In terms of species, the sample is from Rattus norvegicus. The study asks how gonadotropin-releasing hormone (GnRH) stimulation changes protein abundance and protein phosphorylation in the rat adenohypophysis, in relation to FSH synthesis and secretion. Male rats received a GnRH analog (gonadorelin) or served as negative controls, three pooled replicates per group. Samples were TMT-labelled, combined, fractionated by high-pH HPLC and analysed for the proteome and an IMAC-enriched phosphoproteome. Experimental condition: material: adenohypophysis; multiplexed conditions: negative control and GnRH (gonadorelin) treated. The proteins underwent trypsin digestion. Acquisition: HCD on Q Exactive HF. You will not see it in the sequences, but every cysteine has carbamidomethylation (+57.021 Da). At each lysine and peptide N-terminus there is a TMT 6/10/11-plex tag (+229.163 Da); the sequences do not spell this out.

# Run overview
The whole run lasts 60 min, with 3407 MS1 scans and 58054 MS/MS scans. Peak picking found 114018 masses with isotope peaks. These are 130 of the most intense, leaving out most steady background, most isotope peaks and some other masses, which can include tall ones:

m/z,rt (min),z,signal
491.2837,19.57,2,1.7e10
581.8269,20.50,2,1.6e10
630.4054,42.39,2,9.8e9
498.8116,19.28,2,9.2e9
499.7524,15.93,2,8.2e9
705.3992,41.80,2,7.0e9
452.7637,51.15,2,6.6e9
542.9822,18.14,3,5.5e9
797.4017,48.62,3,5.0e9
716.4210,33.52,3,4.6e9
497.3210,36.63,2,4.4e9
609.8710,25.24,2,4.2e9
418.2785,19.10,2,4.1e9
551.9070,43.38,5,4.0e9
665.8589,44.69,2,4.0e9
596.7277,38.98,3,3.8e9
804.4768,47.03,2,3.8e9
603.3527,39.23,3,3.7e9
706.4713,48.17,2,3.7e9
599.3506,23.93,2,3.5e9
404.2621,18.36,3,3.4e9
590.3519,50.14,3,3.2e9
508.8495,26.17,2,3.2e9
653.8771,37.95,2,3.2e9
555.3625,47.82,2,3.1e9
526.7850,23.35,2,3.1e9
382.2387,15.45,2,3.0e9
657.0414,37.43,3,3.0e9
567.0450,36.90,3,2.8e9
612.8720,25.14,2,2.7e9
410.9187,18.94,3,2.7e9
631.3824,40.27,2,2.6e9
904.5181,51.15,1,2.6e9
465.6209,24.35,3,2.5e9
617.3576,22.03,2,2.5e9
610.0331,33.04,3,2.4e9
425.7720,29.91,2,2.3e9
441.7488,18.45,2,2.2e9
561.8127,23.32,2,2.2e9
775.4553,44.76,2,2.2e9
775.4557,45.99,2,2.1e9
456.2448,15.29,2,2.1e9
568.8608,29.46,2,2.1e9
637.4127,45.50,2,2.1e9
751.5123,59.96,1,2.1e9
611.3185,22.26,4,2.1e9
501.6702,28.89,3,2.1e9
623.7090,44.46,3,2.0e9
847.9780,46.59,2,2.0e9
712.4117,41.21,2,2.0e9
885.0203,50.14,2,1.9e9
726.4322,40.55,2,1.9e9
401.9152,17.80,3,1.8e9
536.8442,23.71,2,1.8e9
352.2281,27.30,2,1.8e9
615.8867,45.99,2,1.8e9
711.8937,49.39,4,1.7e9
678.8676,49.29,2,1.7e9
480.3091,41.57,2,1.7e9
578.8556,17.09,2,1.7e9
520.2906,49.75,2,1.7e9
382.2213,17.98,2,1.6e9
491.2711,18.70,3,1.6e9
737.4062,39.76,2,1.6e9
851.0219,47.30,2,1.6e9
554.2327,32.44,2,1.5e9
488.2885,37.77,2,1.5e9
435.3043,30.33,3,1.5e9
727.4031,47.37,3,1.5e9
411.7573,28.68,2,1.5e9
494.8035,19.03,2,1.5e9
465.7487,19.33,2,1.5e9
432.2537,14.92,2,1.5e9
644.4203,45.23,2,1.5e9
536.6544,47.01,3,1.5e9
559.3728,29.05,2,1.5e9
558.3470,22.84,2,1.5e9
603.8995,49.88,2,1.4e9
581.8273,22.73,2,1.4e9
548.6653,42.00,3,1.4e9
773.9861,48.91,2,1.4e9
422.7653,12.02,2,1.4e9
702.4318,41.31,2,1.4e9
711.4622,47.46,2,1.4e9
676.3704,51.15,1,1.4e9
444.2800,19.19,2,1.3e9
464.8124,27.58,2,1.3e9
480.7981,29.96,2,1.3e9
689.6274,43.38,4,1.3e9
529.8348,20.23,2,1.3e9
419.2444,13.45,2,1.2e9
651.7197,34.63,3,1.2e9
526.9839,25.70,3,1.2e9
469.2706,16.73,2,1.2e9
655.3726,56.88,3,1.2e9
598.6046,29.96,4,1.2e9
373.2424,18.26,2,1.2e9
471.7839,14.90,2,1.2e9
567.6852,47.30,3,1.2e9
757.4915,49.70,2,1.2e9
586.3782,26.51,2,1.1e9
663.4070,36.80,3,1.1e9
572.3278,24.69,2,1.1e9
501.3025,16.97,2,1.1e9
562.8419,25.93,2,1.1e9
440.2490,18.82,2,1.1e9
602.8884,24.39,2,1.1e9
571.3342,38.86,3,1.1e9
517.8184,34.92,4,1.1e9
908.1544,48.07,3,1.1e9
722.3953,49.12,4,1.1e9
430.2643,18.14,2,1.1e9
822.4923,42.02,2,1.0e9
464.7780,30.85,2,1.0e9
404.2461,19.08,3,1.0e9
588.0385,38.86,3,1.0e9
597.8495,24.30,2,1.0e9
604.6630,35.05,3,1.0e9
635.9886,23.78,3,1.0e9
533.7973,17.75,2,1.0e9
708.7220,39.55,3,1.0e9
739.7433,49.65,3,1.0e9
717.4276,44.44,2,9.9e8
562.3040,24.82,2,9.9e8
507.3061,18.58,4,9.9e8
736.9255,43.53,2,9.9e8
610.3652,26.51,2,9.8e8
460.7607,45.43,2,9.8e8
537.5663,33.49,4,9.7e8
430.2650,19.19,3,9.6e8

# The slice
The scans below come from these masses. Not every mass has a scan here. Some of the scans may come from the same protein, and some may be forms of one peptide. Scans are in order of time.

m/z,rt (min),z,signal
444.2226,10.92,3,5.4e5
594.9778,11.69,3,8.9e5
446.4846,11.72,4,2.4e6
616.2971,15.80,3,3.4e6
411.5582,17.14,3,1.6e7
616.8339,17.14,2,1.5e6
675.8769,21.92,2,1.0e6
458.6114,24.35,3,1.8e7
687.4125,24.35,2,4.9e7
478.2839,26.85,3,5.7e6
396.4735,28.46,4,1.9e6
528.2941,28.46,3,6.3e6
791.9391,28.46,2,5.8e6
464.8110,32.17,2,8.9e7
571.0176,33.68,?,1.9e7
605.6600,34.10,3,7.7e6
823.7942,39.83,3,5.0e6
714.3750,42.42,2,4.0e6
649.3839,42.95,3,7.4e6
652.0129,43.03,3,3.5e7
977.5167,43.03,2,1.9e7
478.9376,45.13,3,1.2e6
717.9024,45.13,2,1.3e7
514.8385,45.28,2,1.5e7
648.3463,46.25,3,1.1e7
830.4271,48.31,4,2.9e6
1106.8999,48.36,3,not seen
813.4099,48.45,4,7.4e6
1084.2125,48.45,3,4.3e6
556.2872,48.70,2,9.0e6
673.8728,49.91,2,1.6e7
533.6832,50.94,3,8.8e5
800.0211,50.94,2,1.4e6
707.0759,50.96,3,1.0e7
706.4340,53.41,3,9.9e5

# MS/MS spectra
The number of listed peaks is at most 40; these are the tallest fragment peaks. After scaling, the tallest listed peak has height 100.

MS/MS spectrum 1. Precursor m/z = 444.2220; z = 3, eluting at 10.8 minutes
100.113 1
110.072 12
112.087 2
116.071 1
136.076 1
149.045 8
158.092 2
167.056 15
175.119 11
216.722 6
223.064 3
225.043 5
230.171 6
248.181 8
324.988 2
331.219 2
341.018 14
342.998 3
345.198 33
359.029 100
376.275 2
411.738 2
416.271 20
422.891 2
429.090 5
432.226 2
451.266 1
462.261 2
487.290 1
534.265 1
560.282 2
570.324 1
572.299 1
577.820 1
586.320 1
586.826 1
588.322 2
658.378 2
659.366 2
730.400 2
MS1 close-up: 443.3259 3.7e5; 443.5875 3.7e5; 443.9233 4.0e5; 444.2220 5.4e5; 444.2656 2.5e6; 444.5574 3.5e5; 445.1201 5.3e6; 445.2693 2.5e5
Top hit: AWM[Oxidation]HQQER [high]
Annotated peaks: 110.07 (imm H); 112.09 (imm R-NH3); 158.09 (y1-NH3); 175.12 (y1); 230.17 (cleaved tag); 422.89 (precursor-CH4SO+++); 432.23 (y3); 487.29 (b2); 560.28 (y4); 570.32 (b3-CH4SO)

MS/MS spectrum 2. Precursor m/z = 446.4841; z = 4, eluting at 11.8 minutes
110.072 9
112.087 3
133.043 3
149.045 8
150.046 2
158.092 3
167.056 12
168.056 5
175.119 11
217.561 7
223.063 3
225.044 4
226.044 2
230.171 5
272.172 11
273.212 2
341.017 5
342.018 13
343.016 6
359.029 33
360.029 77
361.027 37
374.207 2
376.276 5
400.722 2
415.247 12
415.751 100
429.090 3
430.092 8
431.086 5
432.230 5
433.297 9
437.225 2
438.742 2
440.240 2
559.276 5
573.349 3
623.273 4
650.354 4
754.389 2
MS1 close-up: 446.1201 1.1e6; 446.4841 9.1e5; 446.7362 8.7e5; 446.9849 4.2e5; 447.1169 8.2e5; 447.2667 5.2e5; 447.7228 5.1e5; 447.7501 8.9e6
Top hit: QHVCHIEGCGK [high]
Annotated peaks: 110.07 (imm H); 133.04 (imm C(cam)); 230.17 (cleaved tag); 376.28 (y1); 433.30 (y2); 437.23 (b5-H2O++); 650.35 (y4); 754.39 (b4)

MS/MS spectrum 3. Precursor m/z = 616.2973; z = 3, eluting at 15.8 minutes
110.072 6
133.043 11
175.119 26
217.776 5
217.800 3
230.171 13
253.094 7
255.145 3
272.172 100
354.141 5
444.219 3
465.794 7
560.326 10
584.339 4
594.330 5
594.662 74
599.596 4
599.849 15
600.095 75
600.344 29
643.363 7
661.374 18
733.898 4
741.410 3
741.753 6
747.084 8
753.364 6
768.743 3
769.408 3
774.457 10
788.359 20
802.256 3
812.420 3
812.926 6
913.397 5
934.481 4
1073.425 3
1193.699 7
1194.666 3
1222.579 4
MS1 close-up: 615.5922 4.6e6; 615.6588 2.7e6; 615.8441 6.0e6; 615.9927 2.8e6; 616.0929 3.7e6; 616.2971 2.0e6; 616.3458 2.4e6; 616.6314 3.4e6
Top hit: GTTATLCCGATHDPR [very high]
Annotated peaks: 110.07 (imm H); 133.04 (imm C(cam)); 175.12 (y1); 230.17 (cleaved tag); 253.09 (internal-HD); 255.15 (y2-NH3); 272.17 (y2); 354.14 (internal-THD); 560.33 (b4); 643.36 (b5-H2O); 661.37 (b5); 753.36 (y7); 774.46 (b6); 788.36 (b13++); 913.40 (y8); 934.48 (b7); 1073.43 (y9); 1222.58 (b10)

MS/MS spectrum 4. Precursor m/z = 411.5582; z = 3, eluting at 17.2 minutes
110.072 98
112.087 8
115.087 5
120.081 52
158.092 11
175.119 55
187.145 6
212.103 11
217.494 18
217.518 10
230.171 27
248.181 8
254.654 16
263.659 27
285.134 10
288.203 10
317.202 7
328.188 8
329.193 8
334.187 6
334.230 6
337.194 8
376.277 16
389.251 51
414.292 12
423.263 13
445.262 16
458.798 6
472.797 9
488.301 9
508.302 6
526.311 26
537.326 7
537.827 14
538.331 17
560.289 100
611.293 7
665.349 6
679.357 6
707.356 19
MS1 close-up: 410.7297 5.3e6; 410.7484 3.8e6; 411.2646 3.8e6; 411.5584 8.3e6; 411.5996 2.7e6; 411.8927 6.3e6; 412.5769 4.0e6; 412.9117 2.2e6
Top hit: SQDFHTLR [very high]
Annotated peaks: 110.07 (imm H); 112.09 (imm R-NH3); 120.08 (imm F); 158.09 (y1-NH3); 175.12 (y1); 230.17 (cleaved tag); 254.65 (y4-H2O++); 263.66 (y4++); 285.13 (internal-FH); 288.20 (y2); 317.20 (b1); 328.19 (y5-H2O++); 337.19 (y5++); 389.25 (y3); 445.26 (b2); 508.30 (y4-H2O); 526.31 (y4); 560.29 (b3); 707.36 (b4)

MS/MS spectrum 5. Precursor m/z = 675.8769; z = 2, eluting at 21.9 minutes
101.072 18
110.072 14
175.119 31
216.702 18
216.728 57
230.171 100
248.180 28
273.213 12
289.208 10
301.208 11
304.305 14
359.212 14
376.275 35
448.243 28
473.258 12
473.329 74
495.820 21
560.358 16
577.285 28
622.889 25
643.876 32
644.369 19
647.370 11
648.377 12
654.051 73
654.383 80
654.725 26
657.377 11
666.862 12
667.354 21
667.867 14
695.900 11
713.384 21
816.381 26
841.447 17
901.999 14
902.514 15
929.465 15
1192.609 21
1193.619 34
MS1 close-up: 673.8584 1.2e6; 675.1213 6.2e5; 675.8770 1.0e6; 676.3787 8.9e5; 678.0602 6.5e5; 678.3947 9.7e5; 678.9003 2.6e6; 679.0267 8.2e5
Top hit: ENLASCAK [high]
Annotated peaks: 230.17 (cleaved tag); 359.21 (b1); 376.28 (y1); 473.26 (b2); 657.38 (b4); 666.86 (precursor-H2O++); 667.35 (precursor-NH3++)

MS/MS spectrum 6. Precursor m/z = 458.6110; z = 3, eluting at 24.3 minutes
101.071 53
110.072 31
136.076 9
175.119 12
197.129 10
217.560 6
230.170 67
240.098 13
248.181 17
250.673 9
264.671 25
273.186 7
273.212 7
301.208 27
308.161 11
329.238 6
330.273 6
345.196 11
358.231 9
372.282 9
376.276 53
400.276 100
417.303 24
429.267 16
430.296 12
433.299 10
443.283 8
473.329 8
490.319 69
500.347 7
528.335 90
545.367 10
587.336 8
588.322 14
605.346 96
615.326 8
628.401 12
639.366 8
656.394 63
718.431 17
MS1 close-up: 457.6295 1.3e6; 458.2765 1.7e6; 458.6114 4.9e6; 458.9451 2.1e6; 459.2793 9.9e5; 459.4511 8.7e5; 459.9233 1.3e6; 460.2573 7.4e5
Top hit: AVQQLDNK [very high]
Annotated peaks: 101.07 (imm Q); 230.17 (cleaved tag); 273.21 (a1); 301.21 (b1); 372.28 (a2); 376.28 (y1); 400.28 (b2); 490.32 (y2); 528.34 (b3); 587.34 (y3-H2O); 588.32 (y3-NH3); 605.35 (y3); 628.40 (a4); 639.37 (b4-NH3); 656.39 (b4); 718.43 (y4)

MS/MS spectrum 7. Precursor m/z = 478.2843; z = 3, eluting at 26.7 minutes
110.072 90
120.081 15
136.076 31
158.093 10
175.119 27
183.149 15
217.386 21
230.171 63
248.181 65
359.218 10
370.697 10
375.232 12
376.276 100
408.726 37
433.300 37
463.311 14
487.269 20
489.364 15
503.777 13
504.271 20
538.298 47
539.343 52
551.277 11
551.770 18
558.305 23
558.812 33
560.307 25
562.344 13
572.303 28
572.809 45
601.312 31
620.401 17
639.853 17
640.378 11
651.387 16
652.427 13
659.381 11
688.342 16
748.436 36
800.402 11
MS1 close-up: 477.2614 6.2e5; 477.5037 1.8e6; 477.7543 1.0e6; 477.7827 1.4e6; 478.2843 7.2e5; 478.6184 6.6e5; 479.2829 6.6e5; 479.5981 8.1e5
Top hit: VCAVNQVGK [moderate]
Annotated peaks: 230.17 (cleaved tag); 376.28 (y1); 433.30 (y2); 560.31 (b3); 659.38 (b4)
Probable co-eluting peptide: EQNSPIYISR [z=3] - 175.12 (y1); 487.27 (b2); 538.30 (y4); 601.31 (b3); 651.39 (y5); 688.34 (b4); 748.44 (y6)

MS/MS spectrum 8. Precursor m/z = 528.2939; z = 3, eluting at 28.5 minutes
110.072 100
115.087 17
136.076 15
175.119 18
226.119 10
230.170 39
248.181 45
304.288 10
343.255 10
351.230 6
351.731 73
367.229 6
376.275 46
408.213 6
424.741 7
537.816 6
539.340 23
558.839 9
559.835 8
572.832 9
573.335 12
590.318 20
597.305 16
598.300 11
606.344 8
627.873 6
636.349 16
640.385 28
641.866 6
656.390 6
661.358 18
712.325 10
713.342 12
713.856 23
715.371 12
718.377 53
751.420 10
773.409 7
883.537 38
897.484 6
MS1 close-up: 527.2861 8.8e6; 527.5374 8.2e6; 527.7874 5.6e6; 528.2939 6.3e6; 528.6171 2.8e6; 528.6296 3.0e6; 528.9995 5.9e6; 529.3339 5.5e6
Top hit: ISCAGPQTYK [very high]
Annotated peaks: 136.08 (imm Y); 226.12 (internal-AGP); 230.17 (cleaved tag); 343.26 (b1); 376.28 (y1); 424.74 (y5-NH3++); 539.34 (y2); 590.32 (b3); 640.39 (y3); 661.36 (b4); 718.38 (b5); 751.42 (y4-NH3)

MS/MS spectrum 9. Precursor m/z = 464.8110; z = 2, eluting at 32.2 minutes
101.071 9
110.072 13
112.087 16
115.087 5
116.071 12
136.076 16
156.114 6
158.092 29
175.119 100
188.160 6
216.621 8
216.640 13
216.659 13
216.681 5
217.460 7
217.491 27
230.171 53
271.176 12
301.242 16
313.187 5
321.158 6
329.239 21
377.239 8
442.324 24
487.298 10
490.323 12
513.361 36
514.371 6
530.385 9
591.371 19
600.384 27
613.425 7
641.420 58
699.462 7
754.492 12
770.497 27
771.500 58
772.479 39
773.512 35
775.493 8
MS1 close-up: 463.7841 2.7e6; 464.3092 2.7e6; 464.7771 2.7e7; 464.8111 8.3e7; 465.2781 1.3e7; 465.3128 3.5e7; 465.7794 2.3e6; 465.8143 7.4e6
Top hit: VLAAGLR [moderate]
Annotated peaks: 112.09 (imm R-NH3); 158.09 (y1-NH3); 175.12 (y1); 230.17 (cleaved tag); 271.18 (y2-NH3); 301.24 (a1); 313.19 (internal-LAAG); 329.24 (b1); 442.32 (b2); 487.30 (y5); 513.36 (b3); 600.38 (y6); 613.43 (a5); 641.42 (b5)

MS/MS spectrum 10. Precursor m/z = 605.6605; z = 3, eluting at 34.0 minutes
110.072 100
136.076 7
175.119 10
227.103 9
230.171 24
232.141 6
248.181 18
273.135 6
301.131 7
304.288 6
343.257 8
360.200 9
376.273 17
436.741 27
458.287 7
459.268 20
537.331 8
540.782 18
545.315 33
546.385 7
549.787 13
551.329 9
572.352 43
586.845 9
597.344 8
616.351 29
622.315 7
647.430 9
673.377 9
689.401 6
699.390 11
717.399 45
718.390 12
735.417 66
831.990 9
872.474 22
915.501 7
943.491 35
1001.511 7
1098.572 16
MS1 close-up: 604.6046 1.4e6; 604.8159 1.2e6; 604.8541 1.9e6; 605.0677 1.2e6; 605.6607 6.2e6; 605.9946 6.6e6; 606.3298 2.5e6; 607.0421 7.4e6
Top hit: LSDATPEHYLVQGR [very high]
Annotated peaks: 110.07 (imm H); 136.08 (imm Y); 175.12 (y1); 227.10 (internal-PE); 230.17 (cleaved tag); 232.14 (y2); 273.14 (internal-HY-CO); 301.13 (internal-HY); 343.26 (b1); 360.20 (y3); 436.74 (y7++); 459.27 (y4); 540.78 (b8++); 545.32 (b3); 549.79 (y9++); 572.35 (y5); 616.35 (b4); 622.32 (b9++); 689.40 (a5); 699.39 (b5-H2O); 717.40 (b5); 718.39 (y6-NH3); 735.42 (y6); 872.47 (y7); 915.50 (a7); 943.49 (b7); 1001.51 (y8); 1098.57 (y9)

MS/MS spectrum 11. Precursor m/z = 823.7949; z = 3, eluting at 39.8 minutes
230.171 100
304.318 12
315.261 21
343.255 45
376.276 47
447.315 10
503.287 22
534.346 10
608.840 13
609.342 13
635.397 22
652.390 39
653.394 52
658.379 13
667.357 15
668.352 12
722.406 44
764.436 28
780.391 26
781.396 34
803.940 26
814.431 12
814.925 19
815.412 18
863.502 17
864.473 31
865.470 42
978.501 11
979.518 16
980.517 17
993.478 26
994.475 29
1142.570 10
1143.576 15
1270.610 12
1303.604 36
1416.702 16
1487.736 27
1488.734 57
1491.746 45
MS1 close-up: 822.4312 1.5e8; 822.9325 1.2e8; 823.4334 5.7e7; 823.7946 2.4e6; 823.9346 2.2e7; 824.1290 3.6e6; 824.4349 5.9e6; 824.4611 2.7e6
Top hit: GKAEEWGVQYVETSAK [very high]
Annotated peaks: 230.17 (cleaved tag); 376.28 (y1); 447.32 (y2); 534.35 (y3); 608.84 (b7++); 609.34 (b7++ M+1); 635.40 (y4); 658.38 (b8++); 722.41 (b9++); 764.44 (y5); 803.94 (b10++); 863.50 (y6)

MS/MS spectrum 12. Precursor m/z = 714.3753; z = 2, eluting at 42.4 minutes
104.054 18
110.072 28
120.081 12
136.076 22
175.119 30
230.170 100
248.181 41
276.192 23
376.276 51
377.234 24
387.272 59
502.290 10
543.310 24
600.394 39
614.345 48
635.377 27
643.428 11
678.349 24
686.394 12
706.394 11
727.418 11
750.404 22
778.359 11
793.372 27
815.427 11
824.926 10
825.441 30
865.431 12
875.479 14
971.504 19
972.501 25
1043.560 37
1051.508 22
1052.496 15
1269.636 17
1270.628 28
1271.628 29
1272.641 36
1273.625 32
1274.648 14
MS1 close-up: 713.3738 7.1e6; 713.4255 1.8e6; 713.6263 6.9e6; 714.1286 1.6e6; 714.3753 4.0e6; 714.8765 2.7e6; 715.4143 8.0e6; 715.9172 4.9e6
Top hit: FWDDCVK [very high]
Annotated peaks: 120.08 (imm F); 230.17 (cleaved tag); 376.28 (y1); 635.38 (y3); 678.35 (b3); 750.40 (y4); 793.37 (b4); 865.43 (y5); 1051.51 (y6)

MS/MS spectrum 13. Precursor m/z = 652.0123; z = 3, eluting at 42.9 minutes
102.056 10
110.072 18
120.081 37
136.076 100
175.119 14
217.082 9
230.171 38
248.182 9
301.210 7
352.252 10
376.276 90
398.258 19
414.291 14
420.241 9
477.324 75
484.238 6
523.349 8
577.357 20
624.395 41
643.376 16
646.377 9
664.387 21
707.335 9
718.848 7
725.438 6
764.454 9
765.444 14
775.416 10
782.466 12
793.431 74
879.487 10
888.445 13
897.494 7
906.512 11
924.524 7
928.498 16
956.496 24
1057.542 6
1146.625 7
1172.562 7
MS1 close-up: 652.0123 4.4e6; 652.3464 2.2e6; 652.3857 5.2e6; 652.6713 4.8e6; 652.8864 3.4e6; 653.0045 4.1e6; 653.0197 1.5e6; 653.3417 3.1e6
Top hit: ALYSEYTDGTFTK [very high]
Annotated peaks: 102.06 (imm E); 120.08 (imm F); 136.08 (imm Y); 217.08 (internal-SE); 230.17 (cleaved tag); 301.21 (b1); 376.28 (y1); 414.29 (b2); 477.32 (y2); 577.36 (b3); 624.40 (y3); 646.38 (b4-H2O); 664.39 (b4); 725.44 (y4); 764.45 (y5-H2O); 765.44 (y5-NH3); 775.42 (b5-H2O); 782.47 (y5); 793.43 (b5); 879.49 (y6-H2O); 897.49 (y6); 928.50 (a6); 956.50 (b6); 1057.54 (b7); 1172.56 (b8)

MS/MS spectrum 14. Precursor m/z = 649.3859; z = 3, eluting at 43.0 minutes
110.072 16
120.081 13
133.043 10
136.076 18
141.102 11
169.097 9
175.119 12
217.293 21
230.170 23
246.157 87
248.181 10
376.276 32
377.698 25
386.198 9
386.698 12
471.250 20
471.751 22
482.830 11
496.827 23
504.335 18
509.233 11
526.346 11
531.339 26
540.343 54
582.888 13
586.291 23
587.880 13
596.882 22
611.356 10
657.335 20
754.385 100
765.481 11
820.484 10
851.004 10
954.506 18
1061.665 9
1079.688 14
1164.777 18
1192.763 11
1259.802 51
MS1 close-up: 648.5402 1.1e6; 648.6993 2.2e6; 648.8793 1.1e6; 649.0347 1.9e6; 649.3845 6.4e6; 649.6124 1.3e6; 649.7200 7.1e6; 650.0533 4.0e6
Top hit: RVPLSPLSLPAGPADAR [high]
Annotated peaks: 141.10 (internal-PA-CO); 169.10 (internal-PA); 175.12 (y1); 230.17 (cleaved tag); 246.16 (y2); 377.70 (y8++); 496.83 (b7++); 509.23 (internal-PAGPAD); 531.34 (b8-H2O++); 540.34 (b8++); 586.29 (y6); 587.88 (b9-H2O++); 596.88 (b9++); 657.34 (y7); 754.39 (y8); 765.48 (b5-NH3); 851.00 (b15++); 954.51 (y10); 1061.67 (b8-H2O); 1079.69 (b8); 1192.76 (b9)

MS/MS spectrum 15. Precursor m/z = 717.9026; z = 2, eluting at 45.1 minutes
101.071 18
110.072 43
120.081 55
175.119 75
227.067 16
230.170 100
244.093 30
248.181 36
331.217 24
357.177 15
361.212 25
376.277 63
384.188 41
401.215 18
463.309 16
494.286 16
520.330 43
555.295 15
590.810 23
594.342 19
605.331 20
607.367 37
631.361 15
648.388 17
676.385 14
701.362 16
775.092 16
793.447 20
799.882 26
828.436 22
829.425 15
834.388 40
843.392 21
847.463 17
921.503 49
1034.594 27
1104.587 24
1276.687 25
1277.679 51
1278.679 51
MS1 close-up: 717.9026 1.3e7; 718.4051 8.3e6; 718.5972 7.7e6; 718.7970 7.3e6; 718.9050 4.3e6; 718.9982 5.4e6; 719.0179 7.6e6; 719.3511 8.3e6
Top hit: TYIWQIPER [very high]
Annotated peaks: 101.07 (imm Q); 175.12 (y1); 230.17 (cleaved tag); 331.22 (b1); 384.19 (y3-NH3); 401.22 (y3); 494.29 (b2); 607.37 (b3); 793.45 (b4); 828.44 (y6); 921.50 (b5); 1034.59 (b6); 1104.59 (y8)

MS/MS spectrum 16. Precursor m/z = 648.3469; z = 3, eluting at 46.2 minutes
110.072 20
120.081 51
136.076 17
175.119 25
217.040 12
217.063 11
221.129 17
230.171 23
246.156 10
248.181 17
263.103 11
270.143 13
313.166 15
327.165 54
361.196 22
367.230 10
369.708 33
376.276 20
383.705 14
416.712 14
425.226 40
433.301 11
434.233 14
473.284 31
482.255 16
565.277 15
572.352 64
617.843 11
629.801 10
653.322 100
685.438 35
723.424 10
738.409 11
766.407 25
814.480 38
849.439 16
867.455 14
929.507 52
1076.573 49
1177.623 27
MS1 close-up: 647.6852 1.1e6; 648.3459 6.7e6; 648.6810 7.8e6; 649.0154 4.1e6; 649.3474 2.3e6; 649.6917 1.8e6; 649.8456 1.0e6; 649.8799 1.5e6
Top hit: HN[Deamidated]GNITFDEIVNIAR [very high]
Annotated peaks: 110.07 (imm H); 120.08 (imm F); 175.12 (y1); 230.17 (cleaved tag); 246.16 (y2); 263.10 (internal-FD); 270.14 (b3++); 327.17 (b4++); 367.23 (b1); 383.71 (b5++); 425.23 (b6-H2O++); 434.23 (b6++); 473.28 (y4); 482.26 (b2); 565.28 (b8++); 572.35 (y5); 629.80 (b9++); 653.32 (b4); 685.44 (y6); 738.41 (a5); 766.41 (b5); 814.48 (y7); 849.44 (b13++); 867.46 (b6); 929.51 (y8); 1076.57 (y9); 1177.62 (y10)

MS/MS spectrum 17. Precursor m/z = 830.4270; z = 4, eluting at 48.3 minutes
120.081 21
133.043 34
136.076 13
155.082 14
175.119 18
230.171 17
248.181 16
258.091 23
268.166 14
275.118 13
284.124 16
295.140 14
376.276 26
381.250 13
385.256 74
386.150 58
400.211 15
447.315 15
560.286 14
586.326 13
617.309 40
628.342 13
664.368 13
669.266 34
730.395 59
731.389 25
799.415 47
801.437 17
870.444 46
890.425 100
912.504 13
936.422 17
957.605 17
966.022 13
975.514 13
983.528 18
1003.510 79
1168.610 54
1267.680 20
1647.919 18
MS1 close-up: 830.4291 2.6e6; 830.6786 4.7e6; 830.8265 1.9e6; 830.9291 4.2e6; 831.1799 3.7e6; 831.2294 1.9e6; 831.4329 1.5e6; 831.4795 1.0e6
Top hit: DSQGLCIPCQPGEPGLLVGQINQQDPLR [very high]
Annotated peaks: 133.04 (imm C(cam)); 155.08 (internal-PG); 175.12 (y1); 230.17 (cleaved tag); 258.09 (internal-PC); 268.17 (internal-PGL); 284.12 (internal-PGE); 381.25 (internal-PGLL); 385.26 (y3); 386.15 (internal-PCQ); 560.29 (b3); 617.31 (b4); 628.34 (y5); 669.27 (internal-PCQPGE); 730.40 (b5); 870.44 (y7); 890.43 (b6); 966.02 (y18++); 975.51 (a7); 983.53 (y8); 1003.51 (b7); 1168.61 (y10); 1267.68 (y11); 1647.92 (y15)

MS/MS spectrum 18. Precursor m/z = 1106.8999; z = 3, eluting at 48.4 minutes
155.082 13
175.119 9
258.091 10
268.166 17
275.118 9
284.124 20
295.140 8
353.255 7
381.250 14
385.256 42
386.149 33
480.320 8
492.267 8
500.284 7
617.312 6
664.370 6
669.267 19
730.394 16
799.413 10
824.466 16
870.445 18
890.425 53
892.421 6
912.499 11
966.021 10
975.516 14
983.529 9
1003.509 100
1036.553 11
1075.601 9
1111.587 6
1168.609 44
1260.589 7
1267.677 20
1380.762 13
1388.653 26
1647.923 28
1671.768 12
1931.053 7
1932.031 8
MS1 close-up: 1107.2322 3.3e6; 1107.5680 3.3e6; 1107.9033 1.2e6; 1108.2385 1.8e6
Same neutral mass as scan 17, at another charge and at about the same time. The peaks in common include scan 17's y1, y3, y7, y8, y10, y11, y15 and y18++.
Top hit: DSQGLCIPCQPGEPGLLVGQINQQDPLR [very high]
Annotated peaks: 155.08 (internal-PG); 175.12 (y1); 258.09 (internal-PC); 268.17 (internal-PGL); 284.12 (internal-PGE); 381.25 (internal-PGLL); 385.26 (y3); 386.15 (internal-PCQ); 480.32 (internal-PGLLV); 492.27 (y8++); 500.28 (y4); 617.31 (b4); 669.27 (internal-PCQPGE); 730.39 (b5); 824.47 (y15++); 870.45 (y7); 890.43 (b6); 966.02 (y18++); 975.52 (a7); 983.53 (y8); 1003.51 (b7); 1111.59 (y9); 1168.61 (y10); 1260.59 (b9); 1267.68 (y11); 1380.76 (y12); 1388.65 (b10); 1647.92 (y15); 1671.77 (b13); 1931.05 (y18)

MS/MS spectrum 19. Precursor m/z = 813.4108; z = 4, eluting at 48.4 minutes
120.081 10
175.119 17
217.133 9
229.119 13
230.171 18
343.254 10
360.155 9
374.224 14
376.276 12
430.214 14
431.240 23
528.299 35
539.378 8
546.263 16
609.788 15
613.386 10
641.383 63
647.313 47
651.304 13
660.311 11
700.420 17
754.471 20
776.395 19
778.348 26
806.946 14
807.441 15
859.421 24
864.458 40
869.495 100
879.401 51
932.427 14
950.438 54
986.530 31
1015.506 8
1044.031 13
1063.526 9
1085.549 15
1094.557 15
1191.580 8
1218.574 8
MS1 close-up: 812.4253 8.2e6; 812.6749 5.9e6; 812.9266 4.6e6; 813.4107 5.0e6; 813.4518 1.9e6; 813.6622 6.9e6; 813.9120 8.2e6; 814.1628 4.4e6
Top hit: GSPGLLDPCEKDPFDTLATMTDQQR [very high]
Annotated peaks: 120.08 (imm F); 175.12 (y1); 229.12 (internal-LD); 230.17 (cleaved tag); 360.16 (internal-DPF); 374.22 (b2); 431.24 (y3); 528.30 (b4); 546.26 (y4); 613.39 (a5); 641.38 (b5); 647.31 (y5); 754.47 (b6); 778.35 (y6); 806.95 (b11++); 807.44 (b11++ M+1); 859.42 (internal-PCEKD); 864.46 (b12++); 869.50 (b7); 879.40 (y7); 932.43 (y8-H2O); 950.44 (y8); 986.53 (b14++); 1044.03 (b15++); 1063.53 (y9); 1085.55 (b16-H2O++); 1094.56 (b16++); 1191.58 (y18++)

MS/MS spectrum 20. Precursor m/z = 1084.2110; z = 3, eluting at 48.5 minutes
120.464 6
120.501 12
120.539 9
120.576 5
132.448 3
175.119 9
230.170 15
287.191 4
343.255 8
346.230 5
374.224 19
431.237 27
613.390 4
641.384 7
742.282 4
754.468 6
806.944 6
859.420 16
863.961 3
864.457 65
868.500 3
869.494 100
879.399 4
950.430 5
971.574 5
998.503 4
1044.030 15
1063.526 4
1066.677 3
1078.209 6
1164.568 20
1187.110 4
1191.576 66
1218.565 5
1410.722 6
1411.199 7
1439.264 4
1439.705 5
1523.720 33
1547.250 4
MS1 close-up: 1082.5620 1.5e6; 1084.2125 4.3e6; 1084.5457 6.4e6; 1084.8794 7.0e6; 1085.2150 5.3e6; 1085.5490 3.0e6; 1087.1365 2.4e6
The same neutral mass as scan 19, in a different charge state and at about the same time. Shared peaks include that scan's b12++, b15++, y1, y3, y7, y8, y9 and y18++.
Top hit: GSPGLLDPCEKDPFDTLATMTDQQR [very high]
Annotated peaks: 175.12 (y1); 230.17 (cleaved tag); 287.19 (b1); 346.23 (a2); 374.22 (b2); 431.24 (y3); 613.39 (a5); 641.38 (b5); 754.47 (b6); 806.94 (b11++); 859.42 (internal-PCEKD); 864.46 (b12++); 869.49 (b7); 879.40 (y7); 950.43 (y8); 998.50 (y15++); 1044.03 (b15++); 1063.53 (y9); 1078.21 (precursor-H2O+++); 1164.57 (y10); 1191.58 (y18++); 1523.72 (y13)

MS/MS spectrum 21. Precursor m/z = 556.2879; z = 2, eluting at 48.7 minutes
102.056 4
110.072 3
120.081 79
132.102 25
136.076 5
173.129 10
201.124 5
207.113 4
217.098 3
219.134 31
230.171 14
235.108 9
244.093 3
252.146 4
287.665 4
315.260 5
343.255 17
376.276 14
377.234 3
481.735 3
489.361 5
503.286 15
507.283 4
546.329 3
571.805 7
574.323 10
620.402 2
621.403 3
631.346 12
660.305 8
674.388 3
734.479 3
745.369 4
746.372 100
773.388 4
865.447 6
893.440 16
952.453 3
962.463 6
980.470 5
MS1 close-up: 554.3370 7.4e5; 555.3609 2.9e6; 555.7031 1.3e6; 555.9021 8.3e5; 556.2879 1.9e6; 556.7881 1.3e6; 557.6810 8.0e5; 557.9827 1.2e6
Top hit: ICAGDFSL [very high]
Annotated peaks: 120.08 (imm F); 132.10 (y1); 201.12 (y2-H2O); 207.11 (internal-FS-CO); 217.10 (internal-FS-H2O); 219.13 (y2); 230.17 (cleaved tag); 235.11 (internal-FS); 244.09 (internal-AGD); 315.26 (a1); 343.26 (b1); 503.29 (b2); 546.33 (a3); 574.32 (b3); 631.35 (b4); 746.37 (b5); 865.45 (a6); 893.44 (b6); 962.46 (b7-H2O); 980.47 (b7)

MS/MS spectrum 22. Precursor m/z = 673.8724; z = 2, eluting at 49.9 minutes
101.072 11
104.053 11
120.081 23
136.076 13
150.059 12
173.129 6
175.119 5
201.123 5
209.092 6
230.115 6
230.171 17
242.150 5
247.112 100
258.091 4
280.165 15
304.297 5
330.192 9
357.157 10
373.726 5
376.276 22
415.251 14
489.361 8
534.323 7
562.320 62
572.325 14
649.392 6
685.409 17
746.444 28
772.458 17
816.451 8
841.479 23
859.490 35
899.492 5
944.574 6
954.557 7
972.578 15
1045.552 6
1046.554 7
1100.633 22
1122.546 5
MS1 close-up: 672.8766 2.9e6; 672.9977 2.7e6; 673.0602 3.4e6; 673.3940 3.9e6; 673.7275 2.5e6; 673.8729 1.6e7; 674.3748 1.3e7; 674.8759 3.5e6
Top hit: GQFPLSIQPM [very high]
Annotated peaks: 101.07 (imm Q); 104.05 (imm M); 120.08 (imm F); 150.06 (y1); 173.13 (internal-LS-CO); 201.12 (internal-LS); 230.17 (cleaved tag); 242.15 (internal-IQ); 247.11 (y2); 357.16 (y3-H2O); 415.25 (b2); 534.32 (a3); 562.32 (b3); 772.46 (b5); 841.48 (b6-H2O); 859.49 (b6); 944.57 (a7); 954.56 (b7-H2O); 972.58 (b7); 1100.63 (b8)

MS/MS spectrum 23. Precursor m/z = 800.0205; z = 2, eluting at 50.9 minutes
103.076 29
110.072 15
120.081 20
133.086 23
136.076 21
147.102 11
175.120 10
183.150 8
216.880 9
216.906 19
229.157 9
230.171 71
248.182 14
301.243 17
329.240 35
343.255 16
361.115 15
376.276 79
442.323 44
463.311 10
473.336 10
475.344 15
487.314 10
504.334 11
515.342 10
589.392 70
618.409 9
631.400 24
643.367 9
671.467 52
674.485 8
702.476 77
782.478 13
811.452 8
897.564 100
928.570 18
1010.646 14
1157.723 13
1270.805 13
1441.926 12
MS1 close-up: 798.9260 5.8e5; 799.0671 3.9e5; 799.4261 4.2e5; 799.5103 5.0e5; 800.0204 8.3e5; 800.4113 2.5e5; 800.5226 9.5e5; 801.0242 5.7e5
Top hit: VLFLPEPVVK [very high]
Annotated peaks: 120.08 (imm F); 230.17 (cleaved tag); 301.24 (a1); 329.24 (b1); 376.28 (y1); 442.32 (b2); 475.34 (y2); 589.39 (b3); 671.47 (y4); 674.49 (a4); 702.48 (b4); 897.56 (y6); 928.57 (b6); 1010.65 (y7); 1157.72 (y8); 1270.81 (y9)

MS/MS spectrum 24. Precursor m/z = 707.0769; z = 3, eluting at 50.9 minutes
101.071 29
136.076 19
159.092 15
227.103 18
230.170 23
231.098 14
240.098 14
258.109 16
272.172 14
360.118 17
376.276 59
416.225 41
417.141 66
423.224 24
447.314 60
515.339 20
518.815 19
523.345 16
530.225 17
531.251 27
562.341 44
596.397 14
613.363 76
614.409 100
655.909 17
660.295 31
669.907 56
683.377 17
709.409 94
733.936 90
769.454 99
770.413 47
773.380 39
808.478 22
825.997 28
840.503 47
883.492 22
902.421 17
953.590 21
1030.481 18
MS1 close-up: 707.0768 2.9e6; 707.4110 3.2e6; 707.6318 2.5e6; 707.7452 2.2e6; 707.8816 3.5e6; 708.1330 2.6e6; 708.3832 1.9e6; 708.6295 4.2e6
Top hit: ALTVPELTQ[Deamidated]QVFDAK [low]; or ALTVPELTQQ[Deamidated]VFDAK [very low]; or ALTVPELTQQVFDAK selected as M+1 [very low]
Annotated peaks for the leading candidate: 101.07 (imm Q); 230.17 (cleaved tag); 376.28 (y1); 447.31 (y2); 515.34 (b3); 562.34 (y3); 596.40 (b4-H2O); 614.41 (b4); 709.41 (y4); 808.48 (y5); 840.50 (b6); 953.59 (b7)

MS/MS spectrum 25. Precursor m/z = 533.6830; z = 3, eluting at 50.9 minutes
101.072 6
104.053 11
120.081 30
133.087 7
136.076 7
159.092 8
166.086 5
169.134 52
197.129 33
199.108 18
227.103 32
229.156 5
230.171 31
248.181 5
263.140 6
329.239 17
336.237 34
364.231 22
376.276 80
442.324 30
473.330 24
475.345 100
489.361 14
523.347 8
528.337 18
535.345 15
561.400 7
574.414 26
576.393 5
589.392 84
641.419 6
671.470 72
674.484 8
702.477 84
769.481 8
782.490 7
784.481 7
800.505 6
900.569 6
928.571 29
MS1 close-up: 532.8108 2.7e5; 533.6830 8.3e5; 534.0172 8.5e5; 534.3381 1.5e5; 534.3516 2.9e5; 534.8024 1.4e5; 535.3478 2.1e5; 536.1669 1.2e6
The same neutral mass as scan 23, in a different charge state and at about the same time. Shared peaks include that scan's b1, b2, b3, b4, b6, y1, y2 and y4.
Top hit: VLFLPEPVVK [very high]
Annotated peaks: 120.08 (imm F); 169.13 (internal-PV-CO); 197.13 (internal-PV); 199.11 (internal-PE-CO); 227.10 (internal-PE); 230.17 (cleaved tag); 329.24 (b1); 336.24 (y4++); 376.28 (y1); 442.32 (b2); 475.35 (y2); 561.40 (a3); 574.41 (y3); 589.39 (b3); 671.47 (y4); 674.48 (a4); 702.48 (b4); 800.51 (y5); 928.57 (b6)

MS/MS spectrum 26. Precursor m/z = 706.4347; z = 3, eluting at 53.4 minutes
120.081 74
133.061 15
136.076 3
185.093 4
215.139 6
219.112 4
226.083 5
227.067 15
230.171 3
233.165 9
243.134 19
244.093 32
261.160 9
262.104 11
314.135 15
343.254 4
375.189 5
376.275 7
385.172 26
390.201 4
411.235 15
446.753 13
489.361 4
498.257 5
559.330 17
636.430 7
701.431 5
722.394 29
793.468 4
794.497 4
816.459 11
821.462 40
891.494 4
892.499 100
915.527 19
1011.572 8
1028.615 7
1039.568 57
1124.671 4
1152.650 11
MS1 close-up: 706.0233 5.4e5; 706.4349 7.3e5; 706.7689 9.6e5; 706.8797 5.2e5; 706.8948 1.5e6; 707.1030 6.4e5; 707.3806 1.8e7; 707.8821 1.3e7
Top hit: IAPSPVVSSGPFLFIK [low]
Annotated peaks: 120.08 (imm F); 230.17 (cleaved tag); 343.25 (b1); 376.28 (y1); 489.36 (y2); 636.43 (y3); 794.50 (b6)

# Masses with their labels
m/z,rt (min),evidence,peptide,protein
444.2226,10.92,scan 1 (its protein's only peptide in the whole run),AWM[Oxidation]HQQER,Nrde2 (rests on one peptide)
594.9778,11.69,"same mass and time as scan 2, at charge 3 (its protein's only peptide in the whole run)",QHVCHIEGCGK,Sp4 (rests on one peptide)
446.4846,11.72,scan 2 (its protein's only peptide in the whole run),QHVCHIEGCGK,Sp4 (rests on one peptide)
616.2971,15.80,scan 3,GTTATLCCGATHDPR,Sdk1
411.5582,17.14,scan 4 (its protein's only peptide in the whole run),SQDFHTLR,Irgm (rests on one peptide)
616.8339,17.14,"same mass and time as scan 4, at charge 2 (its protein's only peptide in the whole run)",SQDFHTLR,Irgm (rests on one peptide)
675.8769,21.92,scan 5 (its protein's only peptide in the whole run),ENLASCAK,Akap13 (rests on one peptide)
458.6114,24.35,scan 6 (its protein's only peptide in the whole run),AVQQLDNK,UPF0729 protein C18orf32 homolog (B1WC88) (rests on one peptide)
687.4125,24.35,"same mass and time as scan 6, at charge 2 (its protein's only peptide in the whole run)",AVQQLDNK,UPF0729 protein C18orf32 homolog (B1WC88) (rests on one peptide)
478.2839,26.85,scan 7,VCAVNQVGK (uncertain),"Sdk1, if the peptide is right"
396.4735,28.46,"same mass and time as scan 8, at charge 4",ISCAGPQTYK,Zfr
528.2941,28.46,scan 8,ISCAGPQTYK,Zfr
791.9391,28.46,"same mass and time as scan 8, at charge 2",ISCAGPQTYK,Zfr
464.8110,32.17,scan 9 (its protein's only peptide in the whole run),VLAAGLR (uncertain),"Gtf2h1, if the peptide is right (rests on one peptide)"
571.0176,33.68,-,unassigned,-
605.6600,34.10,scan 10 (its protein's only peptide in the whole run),LSDATPEHYLVQGR,Pald1 (rests on one peptide)
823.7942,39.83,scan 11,GKAEEWGVQYVETSAK,Ralb
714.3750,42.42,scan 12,FWDDCVK,Slc27a1
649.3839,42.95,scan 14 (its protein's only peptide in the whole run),RVPLSPLSLPAGPADAR,Crtc2 (rests on one peptide)
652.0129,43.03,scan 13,ALYSEYTDGTFTK,Cp
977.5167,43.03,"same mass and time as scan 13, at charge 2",ALYSEYTDGTFTK,Cp
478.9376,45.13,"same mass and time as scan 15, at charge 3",TYIWQIPER,Cp
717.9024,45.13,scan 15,TYIWQIPER,Cp
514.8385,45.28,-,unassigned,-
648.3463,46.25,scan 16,HN[Deamidated]GNITFDEIVNIAR,Rpl12
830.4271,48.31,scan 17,DSQGLCIPCQPGEPGLLVGQINQQDPLR,Slc27a1
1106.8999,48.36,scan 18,DSQGLCIPCQPGEPGLLVGQINQQDPLR,Slc27a1
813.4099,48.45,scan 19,GSPGLLDPCEKDPFDTLATMTDQQR,Zfr
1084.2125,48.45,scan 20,GSPGLLDPCEKDPFDTLATMTDQQR,Zfr
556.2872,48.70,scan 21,ICAGDFSL,Slc27a1
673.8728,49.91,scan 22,GQFPLSIQPM,Cp
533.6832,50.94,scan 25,VLFLPEPVVK,Sdk1
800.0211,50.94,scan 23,VLFLPEPVVK,Sdk1
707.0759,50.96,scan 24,ALTVPELTQ[Deamidated]QVFDAK (modification uncertain),Tubb5
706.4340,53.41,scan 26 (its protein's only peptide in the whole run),IAPSPVVSSGPFLFIK (uncertain),"Nrp1, if the peptide is right (rests on one peptide)"

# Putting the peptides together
- Scans 3, 23 and 25: 2 peptides of Sidekick cell adhesion molecule 1 (Sdk1, A0A8I6A427). These scans cover residues 683-697 and 1850-1859 of its 2306 residues. Scan 7 may belong here too.
- Scans 8, 19 and 20: 2 peptides of Zinc finger RNA-binding protein (Zfr, A0A8L2RAI7). These scans cover residues 346-355 and 991-1015 of its 1082 residues.
- Scans 12, 17, 18 and 21: 3 peptides of Long-chain fatty acid transport protein 1 (Slc27a1, P97849). These scans cover residues 322-328, 434-461 and 639-646 of its 646 residues.
- Scans 13, 15 and 22: 3 peptides of Ceruloplasmin (Cp, P13635). These scans cover residues 70-82, 468-477 and 850-858 of its 1059 residues.